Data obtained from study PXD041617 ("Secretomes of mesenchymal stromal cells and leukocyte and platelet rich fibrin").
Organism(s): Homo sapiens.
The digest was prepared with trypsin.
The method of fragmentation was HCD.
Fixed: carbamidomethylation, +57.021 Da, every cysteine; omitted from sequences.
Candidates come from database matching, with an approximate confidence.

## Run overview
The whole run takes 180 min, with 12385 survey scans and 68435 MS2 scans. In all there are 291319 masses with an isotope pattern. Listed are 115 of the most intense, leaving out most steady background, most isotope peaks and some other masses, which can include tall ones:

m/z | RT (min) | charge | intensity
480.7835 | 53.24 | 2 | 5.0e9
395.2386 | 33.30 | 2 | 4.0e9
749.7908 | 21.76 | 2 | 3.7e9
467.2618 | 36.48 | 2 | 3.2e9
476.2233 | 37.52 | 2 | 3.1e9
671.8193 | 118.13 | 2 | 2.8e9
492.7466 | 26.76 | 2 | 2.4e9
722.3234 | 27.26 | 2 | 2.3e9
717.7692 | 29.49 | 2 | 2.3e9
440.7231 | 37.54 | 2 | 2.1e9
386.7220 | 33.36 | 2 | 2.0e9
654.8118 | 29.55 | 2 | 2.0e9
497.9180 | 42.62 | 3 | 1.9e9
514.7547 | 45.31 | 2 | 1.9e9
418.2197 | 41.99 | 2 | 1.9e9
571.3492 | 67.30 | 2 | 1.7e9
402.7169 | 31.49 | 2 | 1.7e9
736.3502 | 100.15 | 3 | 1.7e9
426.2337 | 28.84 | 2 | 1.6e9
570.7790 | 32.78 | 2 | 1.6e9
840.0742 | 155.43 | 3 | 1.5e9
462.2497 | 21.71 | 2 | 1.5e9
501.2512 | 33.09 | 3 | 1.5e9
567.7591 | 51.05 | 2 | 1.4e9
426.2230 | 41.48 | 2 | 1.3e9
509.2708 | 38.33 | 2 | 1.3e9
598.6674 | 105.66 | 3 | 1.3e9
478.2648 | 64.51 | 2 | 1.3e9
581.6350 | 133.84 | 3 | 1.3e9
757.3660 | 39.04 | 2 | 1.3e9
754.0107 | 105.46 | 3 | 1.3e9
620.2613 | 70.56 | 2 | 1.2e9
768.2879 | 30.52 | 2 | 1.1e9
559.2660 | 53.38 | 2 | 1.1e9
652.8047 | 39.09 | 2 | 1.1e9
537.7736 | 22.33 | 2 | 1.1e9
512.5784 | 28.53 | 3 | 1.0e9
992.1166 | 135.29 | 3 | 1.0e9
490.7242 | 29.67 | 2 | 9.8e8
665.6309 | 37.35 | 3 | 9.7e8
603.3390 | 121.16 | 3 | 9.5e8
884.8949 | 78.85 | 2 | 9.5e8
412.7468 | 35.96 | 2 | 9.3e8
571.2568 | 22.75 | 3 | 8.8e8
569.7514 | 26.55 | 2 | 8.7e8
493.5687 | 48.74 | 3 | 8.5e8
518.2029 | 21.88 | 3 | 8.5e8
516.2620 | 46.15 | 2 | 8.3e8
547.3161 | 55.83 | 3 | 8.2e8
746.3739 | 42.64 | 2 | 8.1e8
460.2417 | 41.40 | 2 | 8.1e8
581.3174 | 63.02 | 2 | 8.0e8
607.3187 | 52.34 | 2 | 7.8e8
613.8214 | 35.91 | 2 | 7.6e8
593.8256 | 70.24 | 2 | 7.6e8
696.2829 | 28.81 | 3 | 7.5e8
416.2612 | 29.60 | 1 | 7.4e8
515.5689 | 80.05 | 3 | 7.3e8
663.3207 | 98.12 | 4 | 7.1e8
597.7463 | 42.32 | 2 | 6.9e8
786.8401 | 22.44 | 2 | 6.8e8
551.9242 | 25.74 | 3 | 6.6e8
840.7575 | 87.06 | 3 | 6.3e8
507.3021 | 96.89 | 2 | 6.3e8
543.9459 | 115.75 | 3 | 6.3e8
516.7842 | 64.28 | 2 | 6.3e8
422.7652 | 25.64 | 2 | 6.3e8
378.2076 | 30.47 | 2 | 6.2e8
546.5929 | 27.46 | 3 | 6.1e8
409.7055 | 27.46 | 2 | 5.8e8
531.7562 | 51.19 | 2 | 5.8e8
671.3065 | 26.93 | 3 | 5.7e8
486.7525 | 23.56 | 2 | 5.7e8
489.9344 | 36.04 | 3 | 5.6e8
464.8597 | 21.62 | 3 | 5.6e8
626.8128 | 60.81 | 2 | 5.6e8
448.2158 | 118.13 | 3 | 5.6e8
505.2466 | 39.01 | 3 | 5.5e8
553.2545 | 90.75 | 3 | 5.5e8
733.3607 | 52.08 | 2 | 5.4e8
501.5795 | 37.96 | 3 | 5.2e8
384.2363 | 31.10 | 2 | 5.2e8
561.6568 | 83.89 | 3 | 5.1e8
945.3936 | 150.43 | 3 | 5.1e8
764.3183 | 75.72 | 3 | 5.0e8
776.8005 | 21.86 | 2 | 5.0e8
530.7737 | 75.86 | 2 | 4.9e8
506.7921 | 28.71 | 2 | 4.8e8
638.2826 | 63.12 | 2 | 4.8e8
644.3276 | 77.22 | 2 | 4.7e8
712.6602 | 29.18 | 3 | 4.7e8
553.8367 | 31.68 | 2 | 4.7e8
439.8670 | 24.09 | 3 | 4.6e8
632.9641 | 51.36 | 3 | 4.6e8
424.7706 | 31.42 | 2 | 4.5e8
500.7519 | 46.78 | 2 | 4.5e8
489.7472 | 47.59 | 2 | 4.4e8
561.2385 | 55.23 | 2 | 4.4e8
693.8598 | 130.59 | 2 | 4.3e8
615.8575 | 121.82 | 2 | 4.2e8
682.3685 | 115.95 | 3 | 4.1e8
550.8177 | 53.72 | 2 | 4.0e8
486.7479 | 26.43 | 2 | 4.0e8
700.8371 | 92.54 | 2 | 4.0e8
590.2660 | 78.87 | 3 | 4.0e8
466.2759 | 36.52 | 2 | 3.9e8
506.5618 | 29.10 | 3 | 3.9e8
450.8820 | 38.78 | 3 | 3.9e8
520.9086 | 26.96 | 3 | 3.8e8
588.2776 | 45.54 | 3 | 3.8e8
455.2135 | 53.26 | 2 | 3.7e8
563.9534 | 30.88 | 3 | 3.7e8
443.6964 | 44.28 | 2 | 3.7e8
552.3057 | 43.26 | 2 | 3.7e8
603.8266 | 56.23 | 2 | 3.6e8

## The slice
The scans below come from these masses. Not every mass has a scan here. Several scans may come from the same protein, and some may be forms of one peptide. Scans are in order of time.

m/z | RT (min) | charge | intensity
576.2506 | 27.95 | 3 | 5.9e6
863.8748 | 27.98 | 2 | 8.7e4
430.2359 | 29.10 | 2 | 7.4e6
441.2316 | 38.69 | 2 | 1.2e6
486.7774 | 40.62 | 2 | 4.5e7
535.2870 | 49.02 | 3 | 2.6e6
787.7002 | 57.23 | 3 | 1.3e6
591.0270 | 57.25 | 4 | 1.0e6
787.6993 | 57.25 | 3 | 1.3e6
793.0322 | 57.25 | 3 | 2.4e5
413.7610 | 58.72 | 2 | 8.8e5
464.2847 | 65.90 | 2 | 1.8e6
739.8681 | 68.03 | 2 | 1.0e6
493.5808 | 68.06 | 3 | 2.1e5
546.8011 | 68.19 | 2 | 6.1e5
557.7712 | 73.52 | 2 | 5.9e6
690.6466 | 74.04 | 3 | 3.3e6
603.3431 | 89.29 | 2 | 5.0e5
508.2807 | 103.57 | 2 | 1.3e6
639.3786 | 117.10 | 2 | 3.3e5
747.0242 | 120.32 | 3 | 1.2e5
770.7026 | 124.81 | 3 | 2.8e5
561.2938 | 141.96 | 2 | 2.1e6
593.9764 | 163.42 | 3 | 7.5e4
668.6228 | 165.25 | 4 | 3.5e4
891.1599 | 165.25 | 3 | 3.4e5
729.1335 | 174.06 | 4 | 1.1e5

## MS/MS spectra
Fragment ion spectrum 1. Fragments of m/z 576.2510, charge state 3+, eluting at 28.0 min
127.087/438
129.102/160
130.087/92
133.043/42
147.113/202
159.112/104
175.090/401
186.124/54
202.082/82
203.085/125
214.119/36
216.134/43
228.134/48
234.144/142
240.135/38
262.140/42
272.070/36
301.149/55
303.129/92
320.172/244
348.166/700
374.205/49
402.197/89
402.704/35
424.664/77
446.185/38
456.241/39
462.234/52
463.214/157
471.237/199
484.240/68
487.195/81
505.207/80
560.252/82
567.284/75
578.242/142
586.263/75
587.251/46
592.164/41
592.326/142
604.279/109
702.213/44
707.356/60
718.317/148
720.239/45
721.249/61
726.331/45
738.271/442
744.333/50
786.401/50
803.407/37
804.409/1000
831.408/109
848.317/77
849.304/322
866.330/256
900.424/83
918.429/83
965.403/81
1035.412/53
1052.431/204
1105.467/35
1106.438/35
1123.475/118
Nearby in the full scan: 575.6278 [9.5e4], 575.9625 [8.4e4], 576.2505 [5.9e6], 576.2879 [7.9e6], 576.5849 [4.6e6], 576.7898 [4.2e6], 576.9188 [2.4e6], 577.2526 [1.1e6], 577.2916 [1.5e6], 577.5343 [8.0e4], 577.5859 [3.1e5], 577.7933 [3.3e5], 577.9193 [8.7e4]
Peak labels: y1+ at 147.113; y2+ at 262.140; y3++ at 175.090; y4+ at 463.214; y5+ at 578.242; y6+ at 738.271; y7+ at 866.330; y8+ at 965.403; y9+ at 1052.431; y10+ at 1123.475; b2+ at 203.085; b5+ at 505.207; b6+ at 604.279; y1-H2O+ at 129.102; y1-NH3+ at 130.087; y4-NH3+ at 446.185; y6-NH3+ at 721.249; y7-H2O+ at 848.317; y7-NH3+ at 849.304; y7-H2O++ at 424.664; y9-NH3+ at 1035.412; y10-H2O+ at 1105.467; y10-NH3+ at 1106.438; b5-H2O+ at 487.195; b6-H2O+ at 586.263; b6-NH3+ at 587.251; b8-H2O+ at 744.333; int. NV-CO at 186.124; int. SN at 202.082; int. NV at 214.119; int. VQ at 228.134; int. SNV at 301.149; int. TSN at 303.129; int. TSNV at 402.197; imm C(cam) at 133.043
Possible identities:
1) AMTSNVASVQCDNSDK [0.99]

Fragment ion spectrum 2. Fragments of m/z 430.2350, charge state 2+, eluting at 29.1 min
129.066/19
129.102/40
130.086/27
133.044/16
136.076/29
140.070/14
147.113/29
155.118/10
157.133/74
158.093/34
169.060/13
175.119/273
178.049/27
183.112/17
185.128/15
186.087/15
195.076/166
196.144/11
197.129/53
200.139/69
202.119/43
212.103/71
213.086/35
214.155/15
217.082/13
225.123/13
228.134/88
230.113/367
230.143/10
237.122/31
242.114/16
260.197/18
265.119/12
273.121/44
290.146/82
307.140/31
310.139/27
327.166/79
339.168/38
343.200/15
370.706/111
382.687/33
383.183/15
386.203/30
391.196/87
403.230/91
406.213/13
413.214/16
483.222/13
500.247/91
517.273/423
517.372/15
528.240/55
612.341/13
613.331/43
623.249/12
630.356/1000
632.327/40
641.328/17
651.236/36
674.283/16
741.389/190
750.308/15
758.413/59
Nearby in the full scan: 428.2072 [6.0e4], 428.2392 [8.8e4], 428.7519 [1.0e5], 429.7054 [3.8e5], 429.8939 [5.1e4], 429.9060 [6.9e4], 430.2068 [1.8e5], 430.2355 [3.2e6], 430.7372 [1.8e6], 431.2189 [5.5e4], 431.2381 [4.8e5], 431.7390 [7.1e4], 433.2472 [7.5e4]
Peak labels: y1+ at 175.119; y2+ at 290.146; y3+ at 403.230; y4+ at 517.273; y5+ at 630.356; y6+ at 758.413; b2+ at 230.113; b3+ at 343.200; y1-NH3+ at 158.093; y2-NH3+ at 273.121; y3-NH3+ at 386.203; y4-NH3+ at 500.247; y5-H2O+ at 612.341; y5-NH3+ at 613.331; y6-NH3+ at 741.389; y6-H2O++ at 370.706; b2-H2O+ at 212.103; b2-NH3+ at 213.086; a2+ at 202.119; int. LN-CO at 200.139; int. LN at 228.134
Possible identities:
1) TQLNLDR [0.99]

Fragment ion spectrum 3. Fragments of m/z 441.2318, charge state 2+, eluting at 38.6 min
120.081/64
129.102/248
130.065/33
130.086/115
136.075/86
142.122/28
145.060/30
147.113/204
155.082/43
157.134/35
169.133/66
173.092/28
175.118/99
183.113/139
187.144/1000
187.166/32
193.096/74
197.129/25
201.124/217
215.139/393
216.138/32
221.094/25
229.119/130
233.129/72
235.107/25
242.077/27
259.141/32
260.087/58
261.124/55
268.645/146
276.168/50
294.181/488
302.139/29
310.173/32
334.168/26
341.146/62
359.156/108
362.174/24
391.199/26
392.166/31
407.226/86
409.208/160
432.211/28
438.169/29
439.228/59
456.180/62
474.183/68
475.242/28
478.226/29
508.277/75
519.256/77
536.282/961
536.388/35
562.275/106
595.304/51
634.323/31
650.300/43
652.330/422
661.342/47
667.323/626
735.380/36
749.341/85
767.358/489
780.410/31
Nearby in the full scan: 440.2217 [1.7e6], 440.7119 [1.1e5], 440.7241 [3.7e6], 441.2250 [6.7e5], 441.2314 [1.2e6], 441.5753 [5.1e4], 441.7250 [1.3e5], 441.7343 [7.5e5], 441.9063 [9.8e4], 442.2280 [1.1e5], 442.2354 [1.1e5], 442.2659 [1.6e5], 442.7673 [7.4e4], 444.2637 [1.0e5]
Peak labels: y1+ at 175.118; y2+ at 276.168; y3+ at 439.228; y4+ at 536.282; y4++ at 268.645; y5+ at 667.323; y5++ at 334.168; y6+ at 780.410; b2+ at 215.139; y2-NH3+ at 259.141; y4-NH3+ at 519.256; y5-NH3+ at 650.300; b2-H2O+ at 197.129; a2+ at 187.144; int. PY-CO at 233.129; int. PY at 261.124; int. PYT at 362.174; int. MPY at 392.166; imm Y at 136.075
Possible identities:
1) TLMPYTR [0.99]

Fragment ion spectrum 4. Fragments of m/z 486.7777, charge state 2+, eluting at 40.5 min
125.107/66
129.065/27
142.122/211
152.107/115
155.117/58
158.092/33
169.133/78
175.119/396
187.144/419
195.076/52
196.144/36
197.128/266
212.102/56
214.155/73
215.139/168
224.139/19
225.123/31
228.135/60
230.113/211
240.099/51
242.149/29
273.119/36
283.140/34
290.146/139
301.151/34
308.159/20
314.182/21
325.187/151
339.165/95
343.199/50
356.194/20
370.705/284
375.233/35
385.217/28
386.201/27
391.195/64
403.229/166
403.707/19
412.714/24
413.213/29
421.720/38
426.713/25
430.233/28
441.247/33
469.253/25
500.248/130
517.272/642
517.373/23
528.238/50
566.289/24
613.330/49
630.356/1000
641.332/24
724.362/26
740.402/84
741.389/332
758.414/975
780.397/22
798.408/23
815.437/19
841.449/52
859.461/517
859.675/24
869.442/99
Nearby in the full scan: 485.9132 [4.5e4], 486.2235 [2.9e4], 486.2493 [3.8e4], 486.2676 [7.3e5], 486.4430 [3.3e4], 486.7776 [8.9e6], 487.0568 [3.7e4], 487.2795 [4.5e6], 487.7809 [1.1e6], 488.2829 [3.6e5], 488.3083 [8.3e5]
Relative to scan 2, this peptide measures about 113.09 Da heavier. The peaks in common include scan 2's y1+, y2+, y3+, y4+, y5+ and y6+. Shifted by that mass: that scan's b2+ to 343.199 (b3+ here).
Peak labels: y1+ at 175.119; y2+ at 290.146; y3+ at 403.229; y4+ at 517.272; y5+ at 630.356; y6+ at 758.414; y7+ at 859.461; y7++ at 430.233; b2+ at 215.139; b3+ at 343.199; y1-NH3+ at 158.092; y2-NH3+ at 273.119; y3-H2O+ at 385.217; y3-NH3+ at 386.201; y4-NH3+ at 500.248; y5-NH3+ at 613.330; y6-H2O+ at 740.402; y6-NH3+ at 741.389; y6-H2O++ at 370.705; y7-H2O+ at 841.449; y7-NH3++ at 421.720; b2-H2O+ at 197.128; b3-H2O+ at 325.187; a2+ at 187.144; int. TQ-H2O at 212.102; int. QL-CO at 214.155; int. LN at 228.135; int. TQ at 230.113; int. QL at 242.149; int. QLN at 356.194
Possible identities:
1) LTQLNLDR [0.99]

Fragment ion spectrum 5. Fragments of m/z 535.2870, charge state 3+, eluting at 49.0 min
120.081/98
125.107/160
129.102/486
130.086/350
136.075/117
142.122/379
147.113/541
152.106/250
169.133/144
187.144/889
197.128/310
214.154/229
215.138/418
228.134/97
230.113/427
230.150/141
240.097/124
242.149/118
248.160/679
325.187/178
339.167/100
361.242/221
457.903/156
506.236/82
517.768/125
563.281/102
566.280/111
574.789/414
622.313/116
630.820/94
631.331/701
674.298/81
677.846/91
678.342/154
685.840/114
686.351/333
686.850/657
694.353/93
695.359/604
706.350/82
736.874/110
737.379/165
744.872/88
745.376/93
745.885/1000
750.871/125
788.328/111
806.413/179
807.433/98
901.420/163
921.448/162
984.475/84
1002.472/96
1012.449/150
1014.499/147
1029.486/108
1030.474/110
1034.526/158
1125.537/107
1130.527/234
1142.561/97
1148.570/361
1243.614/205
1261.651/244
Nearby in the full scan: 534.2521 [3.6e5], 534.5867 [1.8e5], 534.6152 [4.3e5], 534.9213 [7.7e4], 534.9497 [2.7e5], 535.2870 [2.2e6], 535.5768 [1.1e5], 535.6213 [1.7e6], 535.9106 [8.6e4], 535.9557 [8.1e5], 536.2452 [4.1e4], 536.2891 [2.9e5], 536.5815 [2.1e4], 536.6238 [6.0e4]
Relative to scan 4, the neutral mass is about 631.30 Da heavier. The peaks in common include that scan's b2+. Moved by the same mass: that scan's y1+ to 806.413 (y6+ here), y2+ to 921.448 (y7+ here), y3+ to 1034.526 (y8+ here), y4+ to 1148.570 (y9+ here), y5+ to 1261.651 (y10+ here).
Peak labels: y1+ at 147.113; y2+ at 248.160; y3+ at 361.242; y6+ at 806.413; y7+ at 921.448; y8+ at 1034.526; y8++ at 517.768; y9+ at 1148.570; y9++ at 574.789; y10+ at 1261.651; y10++ at 631.331; y11++ at 695.359; y12++ at 745.885; b2+ at 215.138; b10+ at 1243.614; b10++ at 622.313; y1-H2O+ at 129.102; y1-NH3+ at 130.086; y2-H2O+ at 230.150; y9-NH3++ at 566.280; y11-H2O++ at 686.351; y11-NH3++ at 686.850; y12-H2O++ at 736.874; y12-NH3++ at 737.379; b2-H2O+ at 197.128; b3-H2O+ at 325.187; a2+ at 187.144; int. QL-CO at 214.154; int. LN at 228.134; int. TQ at 230.113; int. QL at 242.149
Possible identities:
1) LTQLNLDRCELTK [0.99]

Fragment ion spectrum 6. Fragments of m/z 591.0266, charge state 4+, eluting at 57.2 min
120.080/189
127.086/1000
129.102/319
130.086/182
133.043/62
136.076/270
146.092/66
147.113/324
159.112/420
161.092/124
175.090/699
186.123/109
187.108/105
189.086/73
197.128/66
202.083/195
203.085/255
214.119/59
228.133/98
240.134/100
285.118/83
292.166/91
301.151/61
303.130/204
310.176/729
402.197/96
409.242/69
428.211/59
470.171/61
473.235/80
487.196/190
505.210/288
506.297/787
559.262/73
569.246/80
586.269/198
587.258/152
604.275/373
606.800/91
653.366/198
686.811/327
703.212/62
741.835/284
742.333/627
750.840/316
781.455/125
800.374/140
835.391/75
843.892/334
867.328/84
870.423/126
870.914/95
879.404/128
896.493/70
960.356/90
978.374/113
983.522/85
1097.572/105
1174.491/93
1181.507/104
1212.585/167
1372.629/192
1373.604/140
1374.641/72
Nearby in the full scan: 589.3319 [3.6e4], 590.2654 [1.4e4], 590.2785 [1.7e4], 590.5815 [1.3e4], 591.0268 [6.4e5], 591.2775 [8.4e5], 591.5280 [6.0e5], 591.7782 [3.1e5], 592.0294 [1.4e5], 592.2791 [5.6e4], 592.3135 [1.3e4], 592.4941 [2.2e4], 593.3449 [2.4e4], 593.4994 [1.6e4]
Compared with scan 1, this peptide measures about 634.35 Da heavier. The peaks in common include that scan's b2+, b5+, b6+ and y1+. Shifted by that mass: that scan's y2+ to 896.493 (y7+ here), y4+ to 1097.572 (y9+ here), y5+ to 1212.585 (y10+ here), y6+ to 1372.629 (y11+ here).
Peak labels: y1+ at 147.113; y2+ at 310.176; y3+ at 409.242; y4+ at 506.297; y5+ at 653.366; y6+ at 781.455; y7+ at 896.493; y8+ at 983.522; y9+ at 1097.572; y10+ at 1212.585; y10++ at 606.800; y11+ at 1372.629; y11++ at 686.811; y12++ at 750.840; y13++ at 800.374; y14++ at 843.892; y15++ at 879.404; b2+ at 203.085; b5+ at 505.210; b6+ at 604.275; y1-H2O+ at 129.102; y1-NH3+ at 130.086; y2-H2O+ at 292.166; y12-H2O++ at 741.835; y12-NH3++ at 742.333; y14-NH3++ at 835.391; b5-H2O+ at 487.196; b6-H2O+ at 586.269; b6-NH3+ at 587.258; a2+ at 175.090; int. SV-CO at 159.112; int. TS-CO at 161.092; int. NV-CO at 186.123; int. SV at 187.108; int. TS at 189.086; int. PV at 197.128; int. SN at 202.083; int. NV at 214.119; int. VQ at 228.133; int. TSN-H2O at 285.118; int. SNV at 301.151; int. TSN at 303.130; int. TSNV at 402.197; imm F at 120.080; imm C(cam) at 133.043; imm Y at 136.076
Possible identities:
1) AMTSNVASVQCDNSDKFPVYK [0.99]

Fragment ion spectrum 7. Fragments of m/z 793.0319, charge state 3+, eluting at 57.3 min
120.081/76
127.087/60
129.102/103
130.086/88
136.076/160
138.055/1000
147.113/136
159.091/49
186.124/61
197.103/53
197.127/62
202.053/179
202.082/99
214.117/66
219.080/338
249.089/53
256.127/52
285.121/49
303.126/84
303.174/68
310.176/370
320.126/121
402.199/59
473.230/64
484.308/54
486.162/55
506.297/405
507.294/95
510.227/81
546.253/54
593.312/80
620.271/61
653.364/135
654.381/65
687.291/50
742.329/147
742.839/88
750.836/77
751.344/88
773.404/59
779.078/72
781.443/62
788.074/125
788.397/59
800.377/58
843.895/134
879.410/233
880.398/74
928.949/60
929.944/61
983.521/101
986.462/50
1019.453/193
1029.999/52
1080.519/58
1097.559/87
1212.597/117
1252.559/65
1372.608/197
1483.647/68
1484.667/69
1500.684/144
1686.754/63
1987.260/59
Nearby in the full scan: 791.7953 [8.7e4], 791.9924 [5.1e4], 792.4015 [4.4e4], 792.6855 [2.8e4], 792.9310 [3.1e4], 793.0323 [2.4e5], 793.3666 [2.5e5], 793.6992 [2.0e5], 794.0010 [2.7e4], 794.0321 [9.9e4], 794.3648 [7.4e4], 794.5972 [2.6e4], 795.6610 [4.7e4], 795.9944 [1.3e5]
Relative to scan 6, the neutral mass is about 16.00 Da heavier. The peaks in common include that scan's y8+, y9+, y10+, y11+, y12++, y13++, y14++ and y15++. Moved by the same mass: scan 6's b2+ to 219.080, b6+ to 620.271.
Peak labels: y1+ at 147.113; y2+ at 310.176; y4+ at 506.297; y5+ at 653.364; y8+ at 983.521; y9+ at 1097.559; y10+ at 1212.597; y11+ at 1372.608; y12+ at 1500.684; y12++ at 750.836; y13++ at 800.377; y14+ at 1686.754; y14++ at 843.895; y15++ at 879.410; y16++ at 928.949; b2+ at 219.080; b3+ at 320.126; b6+ at 620.271; y1-H2O+ at 129.102; y1-NH3+ at 130.086; y9-NH3+ at 1080.519; y12-NH3+ at 1483.647; y12-NH3++ at 742.329; b3-CH4SO+ at 256.127; int. NV-CO at 186.124; int. PV at 197.127; int. SN at 202.082; int. NV at 214.117; int. M[Oxidation]T at 249.089; int. TSNV at 402.199; imm F at 120.081; imm Y at 136.076; y12++ M+1 at 751.344
Possible identities:
1) AM[Oxidation]TSNVASVQCDNSDKFPVYK [0.99]

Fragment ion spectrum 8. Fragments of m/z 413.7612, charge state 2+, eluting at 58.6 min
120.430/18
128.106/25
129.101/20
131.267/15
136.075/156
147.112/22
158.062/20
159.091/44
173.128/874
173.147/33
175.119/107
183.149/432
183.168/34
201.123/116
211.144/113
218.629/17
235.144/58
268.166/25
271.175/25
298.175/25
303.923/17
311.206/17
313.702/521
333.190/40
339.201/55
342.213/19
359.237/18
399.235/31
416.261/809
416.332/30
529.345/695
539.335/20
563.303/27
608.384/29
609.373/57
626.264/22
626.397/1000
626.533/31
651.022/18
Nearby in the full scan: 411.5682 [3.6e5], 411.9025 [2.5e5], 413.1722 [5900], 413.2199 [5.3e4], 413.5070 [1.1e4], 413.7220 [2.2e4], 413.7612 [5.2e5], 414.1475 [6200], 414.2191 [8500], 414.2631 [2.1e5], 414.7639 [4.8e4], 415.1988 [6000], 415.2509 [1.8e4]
Peak labels: y1+ at 175.119; y3+ at 359.237; y4+ at 416.261; y5+ at 529.345; y6+ at 626.397; y6++ at 313.702; b2+ at 201.123; b3+ at 298.175; y2-NH3+ at 271.175; y3-NH3+ at 342.213; y4-NH3+ at 399.235; y6-NH3+ at 609.373; a2+ at 173.128; int. LP-CO at 183.149; int. LP at 211.144; int. PLG at 268.166; int. PLGA at 339.201
Possible identities:
1) SLPLGALR [0.99]

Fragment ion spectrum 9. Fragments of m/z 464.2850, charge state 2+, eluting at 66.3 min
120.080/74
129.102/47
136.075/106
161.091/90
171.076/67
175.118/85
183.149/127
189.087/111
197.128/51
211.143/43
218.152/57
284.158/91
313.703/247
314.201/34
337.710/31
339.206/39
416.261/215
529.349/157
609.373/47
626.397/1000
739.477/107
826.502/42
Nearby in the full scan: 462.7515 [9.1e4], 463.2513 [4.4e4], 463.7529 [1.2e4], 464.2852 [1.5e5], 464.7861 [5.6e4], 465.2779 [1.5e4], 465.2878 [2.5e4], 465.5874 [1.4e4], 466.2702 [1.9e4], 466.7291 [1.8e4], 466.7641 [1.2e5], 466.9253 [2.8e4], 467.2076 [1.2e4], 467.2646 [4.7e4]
Against scan 8, the neutral mass is about 101.05 Da heavier. Shared peaks include that scan's y1+, y4+, y5+, y6+ and y6++.
Peak labels: y1+ at 175.118; y4+ at 416.261; y5+ at 529.349; y6+ at 626.397; y6++ at 313.703; y7+ at 739.477; y8+ at 826.502; b2+ at 189.087; y6-NH3+ at 609.373; b2-H2O+ at 171.076; b3-H2O+ at 284.158; a2+ at 161.091; int. LP-CO at 183.149; int. LP at 211.143
Possible identities:
1) TSLPLGALR [0.99]

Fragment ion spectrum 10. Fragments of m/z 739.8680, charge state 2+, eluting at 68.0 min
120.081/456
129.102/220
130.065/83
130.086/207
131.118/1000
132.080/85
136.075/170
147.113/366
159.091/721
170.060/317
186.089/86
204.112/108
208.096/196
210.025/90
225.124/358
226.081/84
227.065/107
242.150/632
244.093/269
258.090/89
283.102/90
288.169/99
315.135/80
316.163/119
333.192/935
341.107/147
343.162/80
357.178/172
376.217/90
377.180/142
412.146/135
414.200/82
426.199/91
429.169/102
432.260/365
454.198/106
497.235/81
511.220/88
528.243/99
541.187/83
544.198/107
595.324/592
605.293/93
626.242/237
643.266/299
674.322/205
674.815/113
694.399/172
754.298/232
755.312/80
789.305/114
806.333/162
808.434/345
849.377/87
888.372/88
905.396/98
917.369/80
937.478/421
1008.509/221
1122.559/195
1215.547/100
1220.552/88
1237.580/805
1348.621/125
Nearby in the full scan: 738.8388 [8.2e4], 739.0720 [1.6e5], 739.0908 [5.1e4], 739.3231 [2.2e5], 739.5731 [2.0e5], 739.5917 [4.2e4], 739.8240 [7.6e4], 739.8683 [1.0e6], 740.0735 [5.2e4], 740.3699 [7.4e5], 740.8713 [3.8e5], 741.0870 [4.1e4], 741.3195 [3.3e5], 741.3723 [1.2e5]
Peak labels: y1+ at 147.113; y2+ at 333.192; y3+ at 432.260; y4+ at 595.324; y6+ at 808.434; y7+ at 937.478; y8+ at 1008.509; y9+ at 1122.559; y10+ at 1237.580; b2+ at 242.150; b3+ at 357.178; y1-H2O+ at 129.102; y1-NH3+ at 130.086; y2-NH3+ at 316.163; y10-NH3+ at 1220.552; y11-NH3+ at 1348.621; y11-H2O++ at 674.322; y11-NH3++ at 674.815; b2-NH3+ at 225.124; b4-NH3+ at 454.198; int. NA at 186.089; int. QD at 244.093; int. ENV at 343.162; int. NVY at 377.180; int. AENV at 414.200; int. QDNA at 429.169; imm Y at 136.075; imm W at 159.091
Possible identities:
1) LQDNAENVYVWK [0.99]

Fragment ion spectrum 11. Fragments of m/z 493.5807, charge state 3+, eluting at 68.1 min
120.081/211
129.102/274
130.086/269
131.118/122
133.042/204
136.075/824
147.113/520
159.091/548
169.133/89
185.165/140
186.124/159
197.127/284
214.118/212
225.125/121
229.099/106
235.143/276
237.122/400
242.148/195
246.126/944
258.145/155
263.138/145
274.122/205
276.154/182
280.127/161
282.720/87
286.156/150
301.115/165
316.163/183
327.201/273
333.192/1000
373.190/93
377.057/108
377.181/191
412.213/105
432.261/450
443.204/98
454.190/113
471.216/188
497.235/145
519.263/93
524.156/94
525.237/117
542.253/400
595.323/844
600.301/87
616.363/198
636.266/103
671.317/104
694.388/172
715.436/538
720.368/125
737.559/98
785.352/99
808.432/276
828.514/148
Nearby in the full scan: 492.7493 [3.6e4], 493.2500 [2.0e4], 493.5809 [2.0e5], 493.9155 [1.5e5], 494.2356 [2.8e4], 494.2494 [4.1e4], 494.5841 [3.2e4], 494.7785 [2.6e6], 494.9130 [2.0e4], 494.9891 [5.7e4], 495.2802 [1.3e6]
Same neutral mass as scan 10, in a different charge state and at about the same time. The peaks in common include scan 10's b2+, y1+, y2+, y3+, y4+ and y6+.
Peak labels: y1+ at 147.113; y2+ at 333.192; y3+ at 432.261; y4+ at 595.323; y5+ at 694.388; y6+ at 808.432; b2+ at 242.148; b4+ at 471.216; b5+ at 542.253; b7+ at 785.352; y1-H2O+ at 129.102; y1-NH3+ at 130.086; y2-NH3+ at 316.163; b2-NH3+ at 225.125; b4-NH3+ at 454.190; b5-NH3+ at 525.237; int. NV-CO at 186.124; int. NV at 214.118; int. VY-CO at 235.143; int. VY at 263.138; int. VW at 286.156; int. DNA at 301.115; int. NVY at 377.181; imm Y at 136.075; imm W at 159.091
Possible identities:
1) LQDNAENVYVWK [0.99]

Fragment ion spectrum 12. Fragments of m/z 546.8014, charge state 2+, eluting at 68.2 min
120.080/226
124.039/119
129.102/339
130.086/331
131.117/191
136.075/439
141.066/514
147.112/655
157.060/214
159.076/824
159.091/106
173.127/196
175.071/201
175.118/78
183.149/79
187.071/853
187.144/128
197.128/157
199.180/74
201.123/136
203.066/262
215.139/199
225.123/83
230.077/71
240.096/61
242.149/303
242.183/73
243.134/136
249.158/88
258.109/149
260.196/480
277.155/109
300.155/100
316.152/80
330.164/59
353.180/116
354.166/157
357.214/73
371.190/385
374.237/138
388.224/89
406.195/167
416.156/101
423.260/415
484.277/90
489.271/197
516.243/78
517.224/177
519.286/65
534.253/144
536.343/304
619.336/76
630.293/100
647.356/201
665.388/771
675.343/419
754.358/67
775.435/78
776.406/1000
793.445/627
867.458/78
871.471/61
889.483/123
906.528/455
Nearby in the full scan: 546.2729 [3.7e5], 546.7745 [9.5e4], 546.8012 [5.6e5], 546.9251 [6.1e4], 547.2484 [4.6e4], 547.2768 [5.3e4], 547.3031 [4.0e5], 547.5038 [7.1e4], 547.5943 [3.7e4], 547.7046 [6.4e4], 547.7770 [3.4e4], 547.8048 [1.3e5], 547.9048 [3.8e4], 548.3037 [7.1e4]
Peak labels: y1+ at 147.112; y2+ at 260.196; y3+ at 423.260; y4+ at 536.343; y5+ at 665.388; y6+ at 793.445; y7+ at 906.528; b2+ at 187.071; b3+ at 300.155; y1-H2O+ at 129.102; y1-NH3+ at 130.086; y6-H2O+ at 775.435; y6-H2O++ at 388.224; a2+ at 159.076; int. EL-CO at 215.139; int. EL-H2O at 225.123; int. QE-H2O at 240.096; int. LQ at 242.149; int. EL at 243.134; int. LY-CO at 249.158; int. QE at 258.109; int. LY at 277.155; int. ELQ-H2O at 353.180; int. ELQ at 371.190; int. ELY at 406.195; int. LQEL at 484.277; int. QELY at 534.253; imm Y at 136.075
Possible identities:
1) GELQELYLK [0.99]

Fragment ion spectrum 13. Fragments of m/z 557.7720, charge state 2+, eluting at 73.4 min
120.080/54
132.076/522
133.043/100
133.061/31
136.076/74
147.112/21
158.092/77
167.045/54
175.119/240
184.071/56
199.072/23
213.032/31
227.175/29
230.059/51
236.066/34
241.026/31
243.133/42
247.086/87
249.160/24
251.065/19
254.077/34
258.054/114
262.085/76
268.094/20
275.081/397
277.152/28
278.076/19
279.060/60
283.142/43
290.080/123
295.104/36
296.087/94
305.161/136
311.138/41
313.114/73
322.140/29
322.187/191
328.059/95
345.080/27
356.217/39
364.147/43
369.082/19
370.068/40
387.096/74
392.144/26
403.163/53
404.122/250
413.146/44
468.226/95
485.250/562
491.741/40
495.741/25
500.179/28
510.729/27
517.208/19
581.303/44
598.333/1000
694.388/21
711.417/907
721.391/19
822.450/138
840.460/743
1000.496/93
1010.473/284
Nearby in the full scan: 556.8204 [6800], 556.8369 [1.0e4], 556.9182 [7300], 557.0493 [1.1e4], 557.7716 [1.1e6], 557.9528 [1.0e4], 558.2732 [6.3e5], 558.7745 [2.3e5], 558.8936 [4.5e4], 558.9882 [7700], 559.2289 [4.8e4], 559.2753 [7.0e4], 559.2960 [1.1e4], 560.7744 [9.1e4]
Peak labels: y1+ at 175.119; y2+ at 322.187; y3+ at 485.250; y4+ at 598.333; y5+ at 711.417; y6+ at 840.460; y7+ at 1000.496; b2+ at 275.081; b3+ at 404.122; b4+ at 517.208; y1-NH3+ at 158.092; y2-NH3+ at 305.161; y3-NH3+ at 468.226; y4-NH3+ at 581.303; y5-NH3+ at 694.388; y6-H2O+ at 822.450; y7-H2O++ at 491.741; b2-NH3+ at 258.054; b3-NH3+ at 387.096; b4-NH3+ at 500.179; a2+ at 247.086; int. IL at 227.175; int. EI at 243.133; int. LY-CO at 249.160; int. CE-CO at 262.085; int. LY at 277.152; int. YF-CO at 283.142; int. CE at 290.080; int. YF at 311.138; int. EIL at 356.217; int. CEI at 403.163; imm F at 120.080; imm C(cam) at 133.043; imm Y at 136.076
Possible identities:
1) NCEILYFR [0.99]

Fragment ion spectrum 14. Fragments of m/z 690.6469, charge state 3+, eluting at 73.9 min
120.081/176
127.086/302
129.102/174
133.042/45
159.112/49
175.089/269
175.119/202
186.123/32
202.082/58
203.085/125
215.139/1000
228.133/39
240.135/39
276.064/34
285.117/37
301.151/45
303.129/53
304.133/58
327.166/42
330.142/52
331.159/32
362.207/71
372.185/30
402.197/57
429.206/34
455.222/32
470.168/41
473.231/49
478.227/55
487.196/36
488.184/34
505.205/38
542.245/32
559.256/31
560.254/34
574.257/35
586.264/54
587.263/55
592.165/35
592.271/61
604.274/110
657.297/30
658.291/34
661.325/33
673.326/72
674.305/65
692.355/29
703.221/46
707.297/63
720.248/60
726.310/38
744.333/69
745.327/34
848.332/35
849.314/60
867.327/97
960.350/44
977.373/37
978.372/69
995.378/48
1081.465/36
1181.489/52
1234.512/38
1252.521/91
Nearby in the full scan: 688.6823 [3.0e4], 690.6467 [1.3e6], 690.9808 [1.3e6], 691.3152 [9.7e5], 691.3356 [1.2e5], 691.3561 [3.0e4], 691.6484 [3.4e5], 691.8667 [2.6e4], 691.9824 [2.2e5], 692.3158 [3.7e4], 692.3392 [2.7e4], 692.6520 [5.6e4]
Relative to scan 6, this peptide measures about 291.16 Da lighter. Shared peaks include scan 6's b2+, b5+ and b6+. Shifted by that mass: scan 6's y4+ to 215.139 (y2+ here), y5+ to 362.207 (y3+ here), y8+ to 692.355 (y6+ here), y11+ to 1081.465 (y9+ here).
Peak labels: y2+ at 215.139; y3+ at 362.207; y6+ at 692.355; y9+ at 1081.465; b2+ at 203.085; b3+ at 304.133; b5+ at 505.205; b6+ at 604.274; b5-H2O+ at 487.196; b5-NH3+ at 488.184; b6-H2O+ at 586.264; b7-H2O+ at 657.297; b7-NH3+ at 658.291; b8-H2O+ at 744.333; b8-NH3+ at 745.327; a2+ at 175.089; int. SN at 202.082; int. VQ at 228.133; int. CD at 276.064; int. TSN-H2O at 285.117; int. SNV at 301.151; int. TSN at 303.129; int. SDK at 331.159; int. SNVA at 372.185; int. TSNV at 402.197; int. SDKF at 478.227; imm F at 120.081; imm C(cam) at 133.042
Possible identities:
1) AMTSNVASVQCDNSDKFPV [0.90]

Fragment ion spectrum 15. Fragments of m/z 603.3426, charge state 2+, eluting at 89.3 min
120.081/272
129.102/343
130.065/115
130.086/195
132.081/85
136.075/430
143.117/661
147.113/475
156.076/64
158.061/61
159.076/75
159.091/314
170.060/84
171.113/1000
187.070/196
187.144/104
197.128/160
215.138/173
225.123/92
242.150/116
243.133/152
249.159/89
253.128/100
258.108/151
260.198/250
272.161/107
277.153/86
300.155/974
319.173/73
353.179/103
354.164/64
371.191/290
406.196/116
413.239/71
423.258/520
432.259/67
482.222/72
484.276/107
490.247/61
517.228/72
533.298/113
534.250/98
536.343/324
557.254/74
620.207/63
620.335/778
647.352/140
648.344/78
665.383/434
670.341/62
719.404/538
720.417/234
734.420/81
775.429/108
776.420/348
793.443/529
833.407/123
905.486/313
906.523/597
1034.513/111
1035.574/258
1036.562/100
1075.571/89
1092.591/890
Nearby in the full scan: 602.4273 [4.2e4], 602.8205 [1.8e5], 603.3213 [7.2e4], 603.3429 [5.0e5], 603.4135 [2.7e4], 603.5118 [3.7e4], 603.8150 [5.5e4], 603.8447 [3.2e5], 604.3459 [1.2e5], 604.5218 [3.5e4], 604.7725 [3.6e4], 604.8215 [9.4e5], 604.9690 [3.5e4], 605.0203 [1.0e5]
Compared with scan 12, the neutral mass is about 113.08 Da heavier. Recurring here: scan 12's y1+, y2+, y3+, y4+, y5+, y6+ and y7+. Shifted by that mass: scan 12's b2+ to 300.155 (b3+ here), b3+ to 413.239 (b4+ here).
Peak labels: y1+ at 147.113; y2+ at 260.198; y3+ at 423.258; y4+ at 536.343; y5+ at 665.383; y6+ at 793.443; y7+ at 906.523; y8+ at 1035.574; y9+ at 1092.591; b2+ at 171.113; b3+ at 300.155; b4+ at 413.239; b6+ at 670.341; y1-H2O+ at 129.102; y1-NH3+ at 130.086; y6-H2O+ at 775.429; y6-NH3+ at 776.420; y9-NH3+ at 1075.571; a2+ at 143.117; a3+ at 272.161; int. GE-CO at 159.076; int. GE at 187.070; int. EL-CO at 215.138; int. EL-H2O at 225.123; int. LQ at 242.150; int. EL at 243.133; int. LY-CO at 249.159; int. QE at 258.108; int. LY at 277.153; int. ELQ-H2O at 353.179; int. ELQ at 371.191; int. ELY at 406.196; int. LQEL at 484.276; imm Y at 136.075
Possible identities:
1) LGELQELYLK [0.99]

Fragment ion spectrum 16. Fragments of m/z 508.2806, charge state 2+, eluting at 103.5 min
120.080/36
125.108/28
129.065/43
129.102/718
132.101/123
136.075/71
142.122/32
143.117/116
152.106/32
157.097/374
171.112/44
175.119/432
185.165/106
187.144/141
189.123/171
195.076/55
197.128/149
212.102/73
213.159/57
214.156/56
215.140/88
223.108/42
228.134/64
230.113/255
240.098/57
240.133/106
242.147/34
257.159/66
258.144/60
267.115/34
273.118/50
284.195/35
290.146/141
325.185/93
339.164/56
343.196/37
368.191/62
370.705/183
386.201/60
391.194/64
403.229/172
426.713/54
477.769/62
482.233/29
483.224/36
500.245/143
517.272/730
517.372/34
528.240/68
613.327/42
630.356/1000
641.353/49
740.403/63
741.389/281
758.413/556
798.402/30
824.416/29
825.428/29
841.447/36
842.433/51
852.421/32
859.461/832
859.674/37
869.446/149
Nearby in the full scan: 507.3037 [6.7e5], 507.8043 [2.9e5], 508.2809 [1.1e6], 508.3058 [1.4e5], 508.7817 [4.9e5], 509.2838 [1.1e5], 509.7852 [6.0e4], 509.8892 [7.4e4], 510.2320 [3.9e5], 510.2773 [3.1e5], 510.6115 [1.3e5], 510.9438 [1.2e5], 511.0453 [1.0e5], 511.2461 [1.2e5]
Compared with scan 4, this peptide measures about 43.01 Da heavier. Shared peaks include that scan's y1+, y2+, y3+, y4+, y5+, y6+ and y7+. Moved by the same mass: scan 4's b2+ to 258.144, b3+ to 386.201.
Peak labels: y1+ at 175.119; y2+ at 290.146; y3+ at 403.229; y4+ at 517.272; y5+ at 630.356; y6+ at 758.413; y7+ at 859.461; b1+ at 157.097; b2+ at 258.144; b3+ at 386.201; b5+ at 613.327; b7+ at 841.447; y2-NH3+ at 273.118; y4-NH3+ at 500.245; y6-H2O+ at 740.403; y6-NH3+ at 741.389; y6-H2O++ at 370.705; y7-NH3+ at 842.433; b2-H2O+ at 240.133; b3-H2O+ at 368.191; b7-NH3+ at 824.416; a1+ at 129.102; int. TQ-H2O at 212.102; int. LN at 228.134; int. TQ at 230.113; int. TQL-H2O at 325.185; int. TQL at 343.196
Possible identities:
1) [Carbamyl]-LTQLNLDR [0.90]

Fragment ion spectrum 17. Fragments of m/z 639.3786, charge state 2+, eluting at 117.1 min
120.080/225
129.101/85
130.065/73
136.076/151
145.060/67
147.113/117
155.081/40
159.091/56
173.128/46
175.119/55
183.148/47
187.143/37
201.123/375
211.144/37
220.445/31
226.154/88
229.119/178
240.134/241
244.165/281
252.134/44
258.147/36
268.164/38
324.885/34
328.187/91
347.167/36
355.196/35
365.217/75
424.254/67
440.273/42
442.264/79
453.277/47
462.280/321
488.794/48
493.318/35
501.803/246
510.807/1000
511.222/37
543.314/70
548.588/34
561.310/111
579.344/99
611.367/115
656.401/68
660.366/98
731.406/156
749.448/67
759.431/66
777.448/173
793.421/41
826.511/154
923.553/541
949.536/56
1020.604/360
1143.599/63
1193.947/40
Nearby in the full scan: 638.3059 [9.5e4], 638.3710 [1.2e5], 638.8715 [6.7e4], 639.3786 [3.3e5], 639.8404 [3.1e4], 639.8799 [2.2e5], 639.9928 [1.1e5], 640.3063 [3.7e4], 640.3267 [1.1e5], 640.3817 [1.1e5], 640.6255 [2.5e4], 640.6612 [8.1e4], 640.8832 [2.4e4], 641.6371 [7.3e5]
Peak labels: y1+ at 147.113; y2+ at 244.165; y4+ at 442.264; y5+ at 543.314; y6+ at 656.401; y8+ at 826.511; y9+ at 923.553; y9++ at 462.280; y10+ at 1020.604; y10++ at 510.807; b1+ at 145.060; b2+ at 258.147; b3+ at 355.196; y1-H2O+ at 129.101; y2-H2O+ at 226.154; y3-NH3+ at 328.187; y4-H2O+ at 424.254; y9-H2O++ at 453.277; y10-H2O++ at 501.803; b2-H2O+ at 240.134; int. PG at 155.081; int. LP-CO at 183.148; int. LP at 211.144; int. PPG at 252.134; int. PGL at 268.164; int. LPPG at 365.217
Possible identities:
1) [Carbamyl]-TLPPGLLTPTPK [0.85]

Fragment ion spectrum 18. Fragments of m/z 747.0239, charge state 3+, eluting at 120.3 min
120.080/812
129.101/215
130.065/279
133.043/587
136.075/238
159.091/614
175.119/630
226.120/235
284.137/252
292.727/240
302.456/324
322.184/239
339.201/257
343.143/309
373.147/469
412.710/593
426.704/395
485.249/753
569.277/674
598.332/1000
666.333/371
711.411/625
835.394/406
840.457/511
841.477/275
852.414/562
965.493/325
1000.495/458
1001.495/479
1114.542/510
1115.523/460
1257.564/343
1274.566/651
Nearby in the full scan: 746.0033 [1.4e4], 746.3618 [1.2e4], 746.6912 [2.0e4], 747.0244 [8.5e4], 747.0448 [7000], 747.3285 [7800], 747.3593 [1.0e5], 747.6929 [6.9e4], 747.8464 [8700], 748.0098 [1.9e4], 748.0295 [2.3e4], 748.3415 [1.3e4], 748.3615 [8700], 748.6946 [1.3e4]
Compared with scan 13, this peptide measures about 1124.52 Da heavier. Recurring here: scan 13's y1+, y2+, y3+, y4+, y5+, y6+ and y7+.
Peak labels: y1+ at 175.119; y2+ at 322.184; y3+ at 485.249; y4+ at 598.332; y5+ at 711.411; y6+ at 840.457; y7+ at 1000.495; y8+ at 1114.542; y9+ at 1274.566; b5+ at 569.277; b6+ at 666.333; b7+ at 852.414; b7++ at 426.704; b8+ at 965.493; y9-NH3+ at 1257.564; b7-NH3+ at 835.394; int. PW at 284.137; imm F at 120.080; imm C(cam) at 133.043; imm Y at 136.075; imm W at 159.091; y7+ M+1 at 1001.495
Possible identities:
1) FLHGNPWLCNCEILYFR [0.99]

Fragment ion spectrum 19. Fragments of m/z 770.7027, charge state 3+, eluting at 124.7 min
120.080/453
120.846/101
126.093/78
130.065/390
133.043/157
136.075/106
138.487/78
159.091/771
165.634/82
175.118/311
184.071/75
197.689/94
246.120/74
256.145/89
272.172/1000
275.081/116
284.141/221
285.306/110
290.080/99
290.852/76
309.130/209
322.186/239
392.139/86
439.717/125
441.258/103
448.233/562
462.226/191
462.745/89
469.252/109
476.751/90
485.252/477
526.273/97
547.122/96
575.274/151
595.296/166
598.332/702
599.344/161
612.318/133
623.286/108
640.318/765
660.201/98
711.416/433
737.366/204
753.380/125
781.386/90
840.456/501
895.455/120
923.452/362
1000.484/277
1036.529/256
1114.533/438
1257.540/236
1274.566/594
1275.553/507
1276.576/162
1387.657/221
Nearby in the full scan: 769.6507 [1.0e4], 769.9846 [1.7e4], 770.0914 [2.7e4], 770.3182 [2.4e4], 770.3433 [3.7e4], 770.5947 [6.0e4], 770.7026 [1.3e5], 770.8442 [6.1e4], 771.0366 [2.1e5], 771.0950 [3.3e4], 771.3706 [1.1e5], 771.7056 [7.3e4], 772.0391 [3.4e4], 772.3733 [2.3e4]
Against scan 18, this peptide measures about 71.04 Da heavier. Recurring here: scan 18's y2+, y3+, y4+, y5+, y6+, y7+, y8+ and y9+. Shifted by that mass, divided by the ion's charge: scan 18's b5+ to 640.318 (b6+ here), b6+ to 737.366 (b7+ here), b7+ to 923.452 (b8+ here), b7++ to 462.226 (b8++ here), b8+ to 1036.529 (b9+ here).
Peak labels: y1+ at 175.118; y2+ at 322.186; y3+ at 485.252; y4+ at 598.332; y5+ at 711.416; y6+ at 840.456; y7+ at 1000.484; y8+ at 1114.533; y9+ at 1274.566; y10+ at 1387.657; b4+ at 469.252; b5+ at 526.273; b6+ at 640.318; b7+ at 737.366; b8+ at 923.452; b8++ at 462.226; b9+ at 1036.529; y9-NH3+ at 1257.540; b6-NH3+ at 623.286; a4+ at 441.258; a6+ at 612.318; a8+ at 895.455; int. PW-CO at 256.145; int. CN at 275.081; int. PW at 284.141; int. CE at 290.080; int. HGN at 309.130; imm F at 120.080; imm C(cam) at 133.043; imm Y at 136.075; imm W at 159.091
Possible identities:
1) AFLHGNPWLCNCEILYFR [0.99]

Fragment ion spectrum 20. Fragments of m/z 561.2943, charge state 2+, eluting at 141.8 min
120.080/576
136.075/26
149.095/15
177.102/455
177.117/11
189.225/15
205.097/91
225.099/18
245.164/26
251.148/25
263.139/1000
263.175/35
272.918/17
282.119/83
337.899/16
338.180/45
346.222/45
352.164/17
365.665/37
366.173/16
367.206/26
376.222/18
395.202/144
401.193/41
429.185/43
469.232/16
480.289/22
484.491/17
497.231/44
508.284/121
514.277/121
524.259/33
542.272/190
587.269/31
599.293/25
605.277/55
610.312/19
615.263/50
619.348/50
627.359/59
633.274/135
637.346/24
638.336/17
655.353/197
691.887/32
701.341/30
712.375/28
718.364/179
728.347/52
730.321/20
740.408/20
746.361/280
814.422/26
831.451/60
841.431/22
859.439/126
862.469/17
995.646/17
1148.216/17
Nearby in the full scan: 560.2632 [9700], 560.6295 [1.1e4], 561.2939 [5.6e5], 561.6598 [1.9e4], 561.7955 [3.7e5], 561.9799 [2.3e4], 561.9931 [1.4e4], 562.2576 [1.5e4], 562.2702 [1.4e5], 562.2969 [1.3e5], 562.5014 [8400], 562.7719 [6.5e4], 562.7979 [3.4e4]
Peak labels: y2+ at 263.139; y3+ at 376.222; b2+ at 205.097; b3+ at 352.164; b6+ at 633.274; b7+ at 746.361; b8+ at 859.439; b6-H2O+ at 615.263; b7-H2O+ at 728.347; b8-H2O+ at 841.431; a2+ at 177.102; a6+ at 605.277; a7+ at 718.364; a8+ at 831.451; int. SH at 225.099; int. HL at 251.148; int. GSH at 282.119; int. SHL at 338.180; int. GSHL at 395.202; int. FGSH at 429.185; imm F at 120.080
Possible identities:
1) GFFGSHLLPF [0.95]

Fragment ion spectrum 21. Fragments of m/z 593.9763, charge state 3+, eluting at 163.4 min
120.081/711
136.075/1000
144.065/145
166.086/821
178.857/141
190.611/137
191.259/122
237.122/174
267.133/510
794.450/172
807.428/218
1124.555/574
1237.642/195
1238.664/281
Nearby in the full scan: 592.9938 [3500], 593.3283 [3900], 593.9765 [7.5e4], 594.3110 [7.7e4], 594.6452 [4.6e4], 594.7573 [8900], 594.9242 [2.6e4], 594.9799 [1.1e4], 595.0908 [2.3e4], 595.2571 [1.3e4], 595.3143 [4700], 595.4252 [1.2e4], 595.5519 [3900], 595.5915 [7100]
Peak labels: y1+ at 166.086; y2+ at 267.133; b10+ at 1124.555; b11+ at 1237.642; imm F at 120.081; imm Y at 136.075
Possible identities:
1) DTTILHLSENLLYTF [0.90]

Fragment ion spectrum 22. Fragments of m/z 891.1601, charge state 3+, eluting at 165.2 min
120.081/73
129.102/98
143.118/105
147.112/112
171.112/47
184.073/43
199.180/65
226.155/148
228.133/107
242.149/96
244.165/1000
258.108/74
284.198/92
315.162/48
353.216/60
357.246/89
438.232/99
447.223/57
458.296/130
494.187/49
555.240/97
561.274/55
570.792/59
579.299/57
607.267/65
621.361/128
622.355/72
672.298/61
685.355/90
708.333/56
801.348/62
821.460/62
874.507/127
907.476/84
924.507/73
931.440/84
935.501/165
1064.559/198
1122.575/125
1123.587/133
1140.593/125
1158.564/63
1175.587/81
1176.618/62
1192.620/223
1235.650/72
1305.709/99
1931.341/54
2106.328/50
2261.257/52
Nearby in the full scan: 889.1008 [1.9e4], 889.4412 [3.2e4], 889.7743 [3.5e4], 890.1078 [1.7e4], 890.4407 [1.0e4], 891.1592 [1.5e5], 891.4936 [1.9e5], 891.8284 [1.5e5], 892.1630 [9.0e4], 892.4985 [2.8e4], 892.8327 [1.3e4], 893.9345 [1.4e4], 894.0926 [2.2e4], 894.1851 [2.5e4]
Peak labels: y1+ at 147.112; y2+ at 244.165; y3+ at 357.246; y4+ at 458.296; y5+ at 621.361; y7+ at 821.460; y8+ at 935.501; y9+ at 1064.559; y10+ at 1192.620; y11+ at 1305.709; b2+ at 171.112; b3+ at 284.198; b9+ at 924.507; b11+ at 1140.593; y1-H2O+ at 129.102; y2-H2O+ at 226.155; y10-NH3+ at 1175.587; b5-NH3+ at 438.232; b9-NH3+ at 907.476; b11-H2O+ at 1122.575; b12-H2O+ at 1235.650; a2+ at 143.118; int. LN at 228.133; int. LQ at 242.149; int. QE at 258.108; b11-H2O+ M+1 at 1123.587
Possible identities:
1) GLLNGLENLDTLLLQENSLYTIPK [0.99]

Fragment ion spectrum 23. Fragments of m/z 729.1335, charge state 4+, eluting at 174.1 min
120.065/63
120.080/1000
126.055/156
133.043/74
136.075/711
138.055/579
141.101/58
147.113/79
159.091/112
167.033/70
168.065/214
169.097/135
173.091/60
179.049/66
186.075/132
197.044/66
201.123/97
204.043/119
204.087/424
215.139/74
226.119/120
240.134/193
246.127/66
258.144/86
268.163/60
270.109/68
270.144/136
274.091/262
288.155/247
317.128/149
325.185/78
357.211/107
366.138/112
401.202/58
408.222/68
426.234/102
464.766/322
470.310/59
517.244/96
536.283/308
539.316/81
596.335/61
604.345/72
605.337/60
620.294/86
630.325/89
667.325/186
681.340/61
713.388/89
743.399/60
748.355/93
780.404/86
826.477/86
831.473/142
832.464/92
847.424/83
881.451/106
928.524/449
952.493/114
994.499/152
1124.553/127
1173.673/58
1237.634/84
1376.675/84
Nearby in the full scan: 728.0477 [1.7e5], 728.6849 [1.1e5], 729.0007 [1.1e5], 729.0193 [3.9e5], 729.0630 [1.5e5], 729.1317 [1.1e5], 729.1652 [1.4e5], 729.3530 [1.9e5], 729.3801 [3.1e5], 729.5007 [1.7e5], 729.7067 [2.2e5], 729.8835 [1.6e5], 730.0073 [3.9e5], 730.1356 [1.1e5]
Against scan 3, this peptide measures about 2032.06 Da heavier. Shared peaks include scan 3's y4+, y5+ and y6+.
Peak labels: y4+ at 536.283; y5+ at 667.325; y6+ at 780.404; y7+ at 881.451; y8+ at 952.493; b10+ at 1124.553; b11+ at 1237.634; imm F at 120.080; imm Y at 136.075
Possible identities:
1) DTTILHLSENLLYTFSLATLMPYTR [0.90]

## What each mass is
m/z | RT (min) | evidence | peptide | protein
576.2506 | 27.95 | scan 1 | AMTSNVASVQCDNSDK | GP1BA
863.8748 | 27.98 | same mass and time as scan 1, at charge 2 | AMTSNVASVQCDNSDK | GP1BA
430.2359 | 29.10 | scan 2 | TQLNLDR | GP1BA
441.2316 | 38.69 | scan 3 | TLMPYTR | GP1BA
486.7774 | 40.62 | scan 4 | LTQLNLDR | GP1BA
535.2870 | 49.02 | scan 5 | LTQLNLDRCELTK | GP1BA
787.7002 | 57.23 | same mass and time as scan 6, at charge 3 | AMTSNVASVQCDNSDKFPVYK | GP1BA
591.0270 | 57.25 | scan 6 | AMTSNVASVQCDNSDKFPVYK | GP1BA
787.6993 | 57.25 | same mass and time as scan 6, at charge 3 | AMTSNVASVQCDNSDKFPVYK | GP1BA
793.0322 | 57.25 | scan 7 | AM[Oxidation]TSNVASVQCDNSDKFPVYK | GP1BA
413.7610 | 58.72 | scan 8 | SLPLGALR | GP1BA
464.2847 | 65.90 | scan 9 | TSLPLGALR | GP1BA
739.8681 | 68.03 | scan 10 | LQDNAENVYVWK | GP1BA
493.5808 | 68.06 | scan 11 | LQDNAENVYVWK | GP1BA
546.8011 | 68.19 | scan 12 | GELQELYLK | GP1BA
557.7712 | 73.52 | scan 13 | NCEILYFR | GP1BA
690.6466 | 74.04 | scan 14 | AMTSNVASVQCDNSDKFPV | GP1BA
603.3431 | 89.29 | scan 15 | LGELQELYLK | GP1BA
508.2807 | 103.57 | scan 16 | [Carbamyl]-LTQLNLDR | GP1BA
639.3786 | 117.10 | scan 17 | [Carbamyl]-TLPPGLLTPTPK | GP1BA
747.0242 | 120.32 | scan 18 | FLHGNPWLCNCEILYFR | GP1BA
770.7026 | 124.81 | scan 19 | AFLHGNPWLCNCEILYFR | GP1BA
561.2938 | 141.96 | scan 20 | GFFGSHLLPF | GP1BA
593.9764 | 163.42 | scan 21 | DTTILHLSENLLYTF | GP1BA
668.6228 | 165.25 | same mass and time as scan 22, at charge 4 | GLLNGLENLDTLLLQENSLYTIPK | GP1BA
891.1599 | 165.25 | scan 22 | GLLNGLENLDTLLLQENSLYTIPK | GP1BA
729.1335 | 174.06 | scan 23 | DTTILHLSENLLYTFSLATLMPYTR | GP1BA

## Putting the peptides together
- Scans 1, 2, 3, 4, 5, 6, 7, 8, 9, 10, 11, 12, 13, 14, 15, 16, 17, 18, 19, 20, 21, 22 and 23: 20 peptides of Platelet glycoprotein Ib alpha chain (GP1BA, P07359). These scans cover residues 48-85, 129-137, 139-148, 154-165, 182-233, 236-247 and 254-274 of its 652 residues.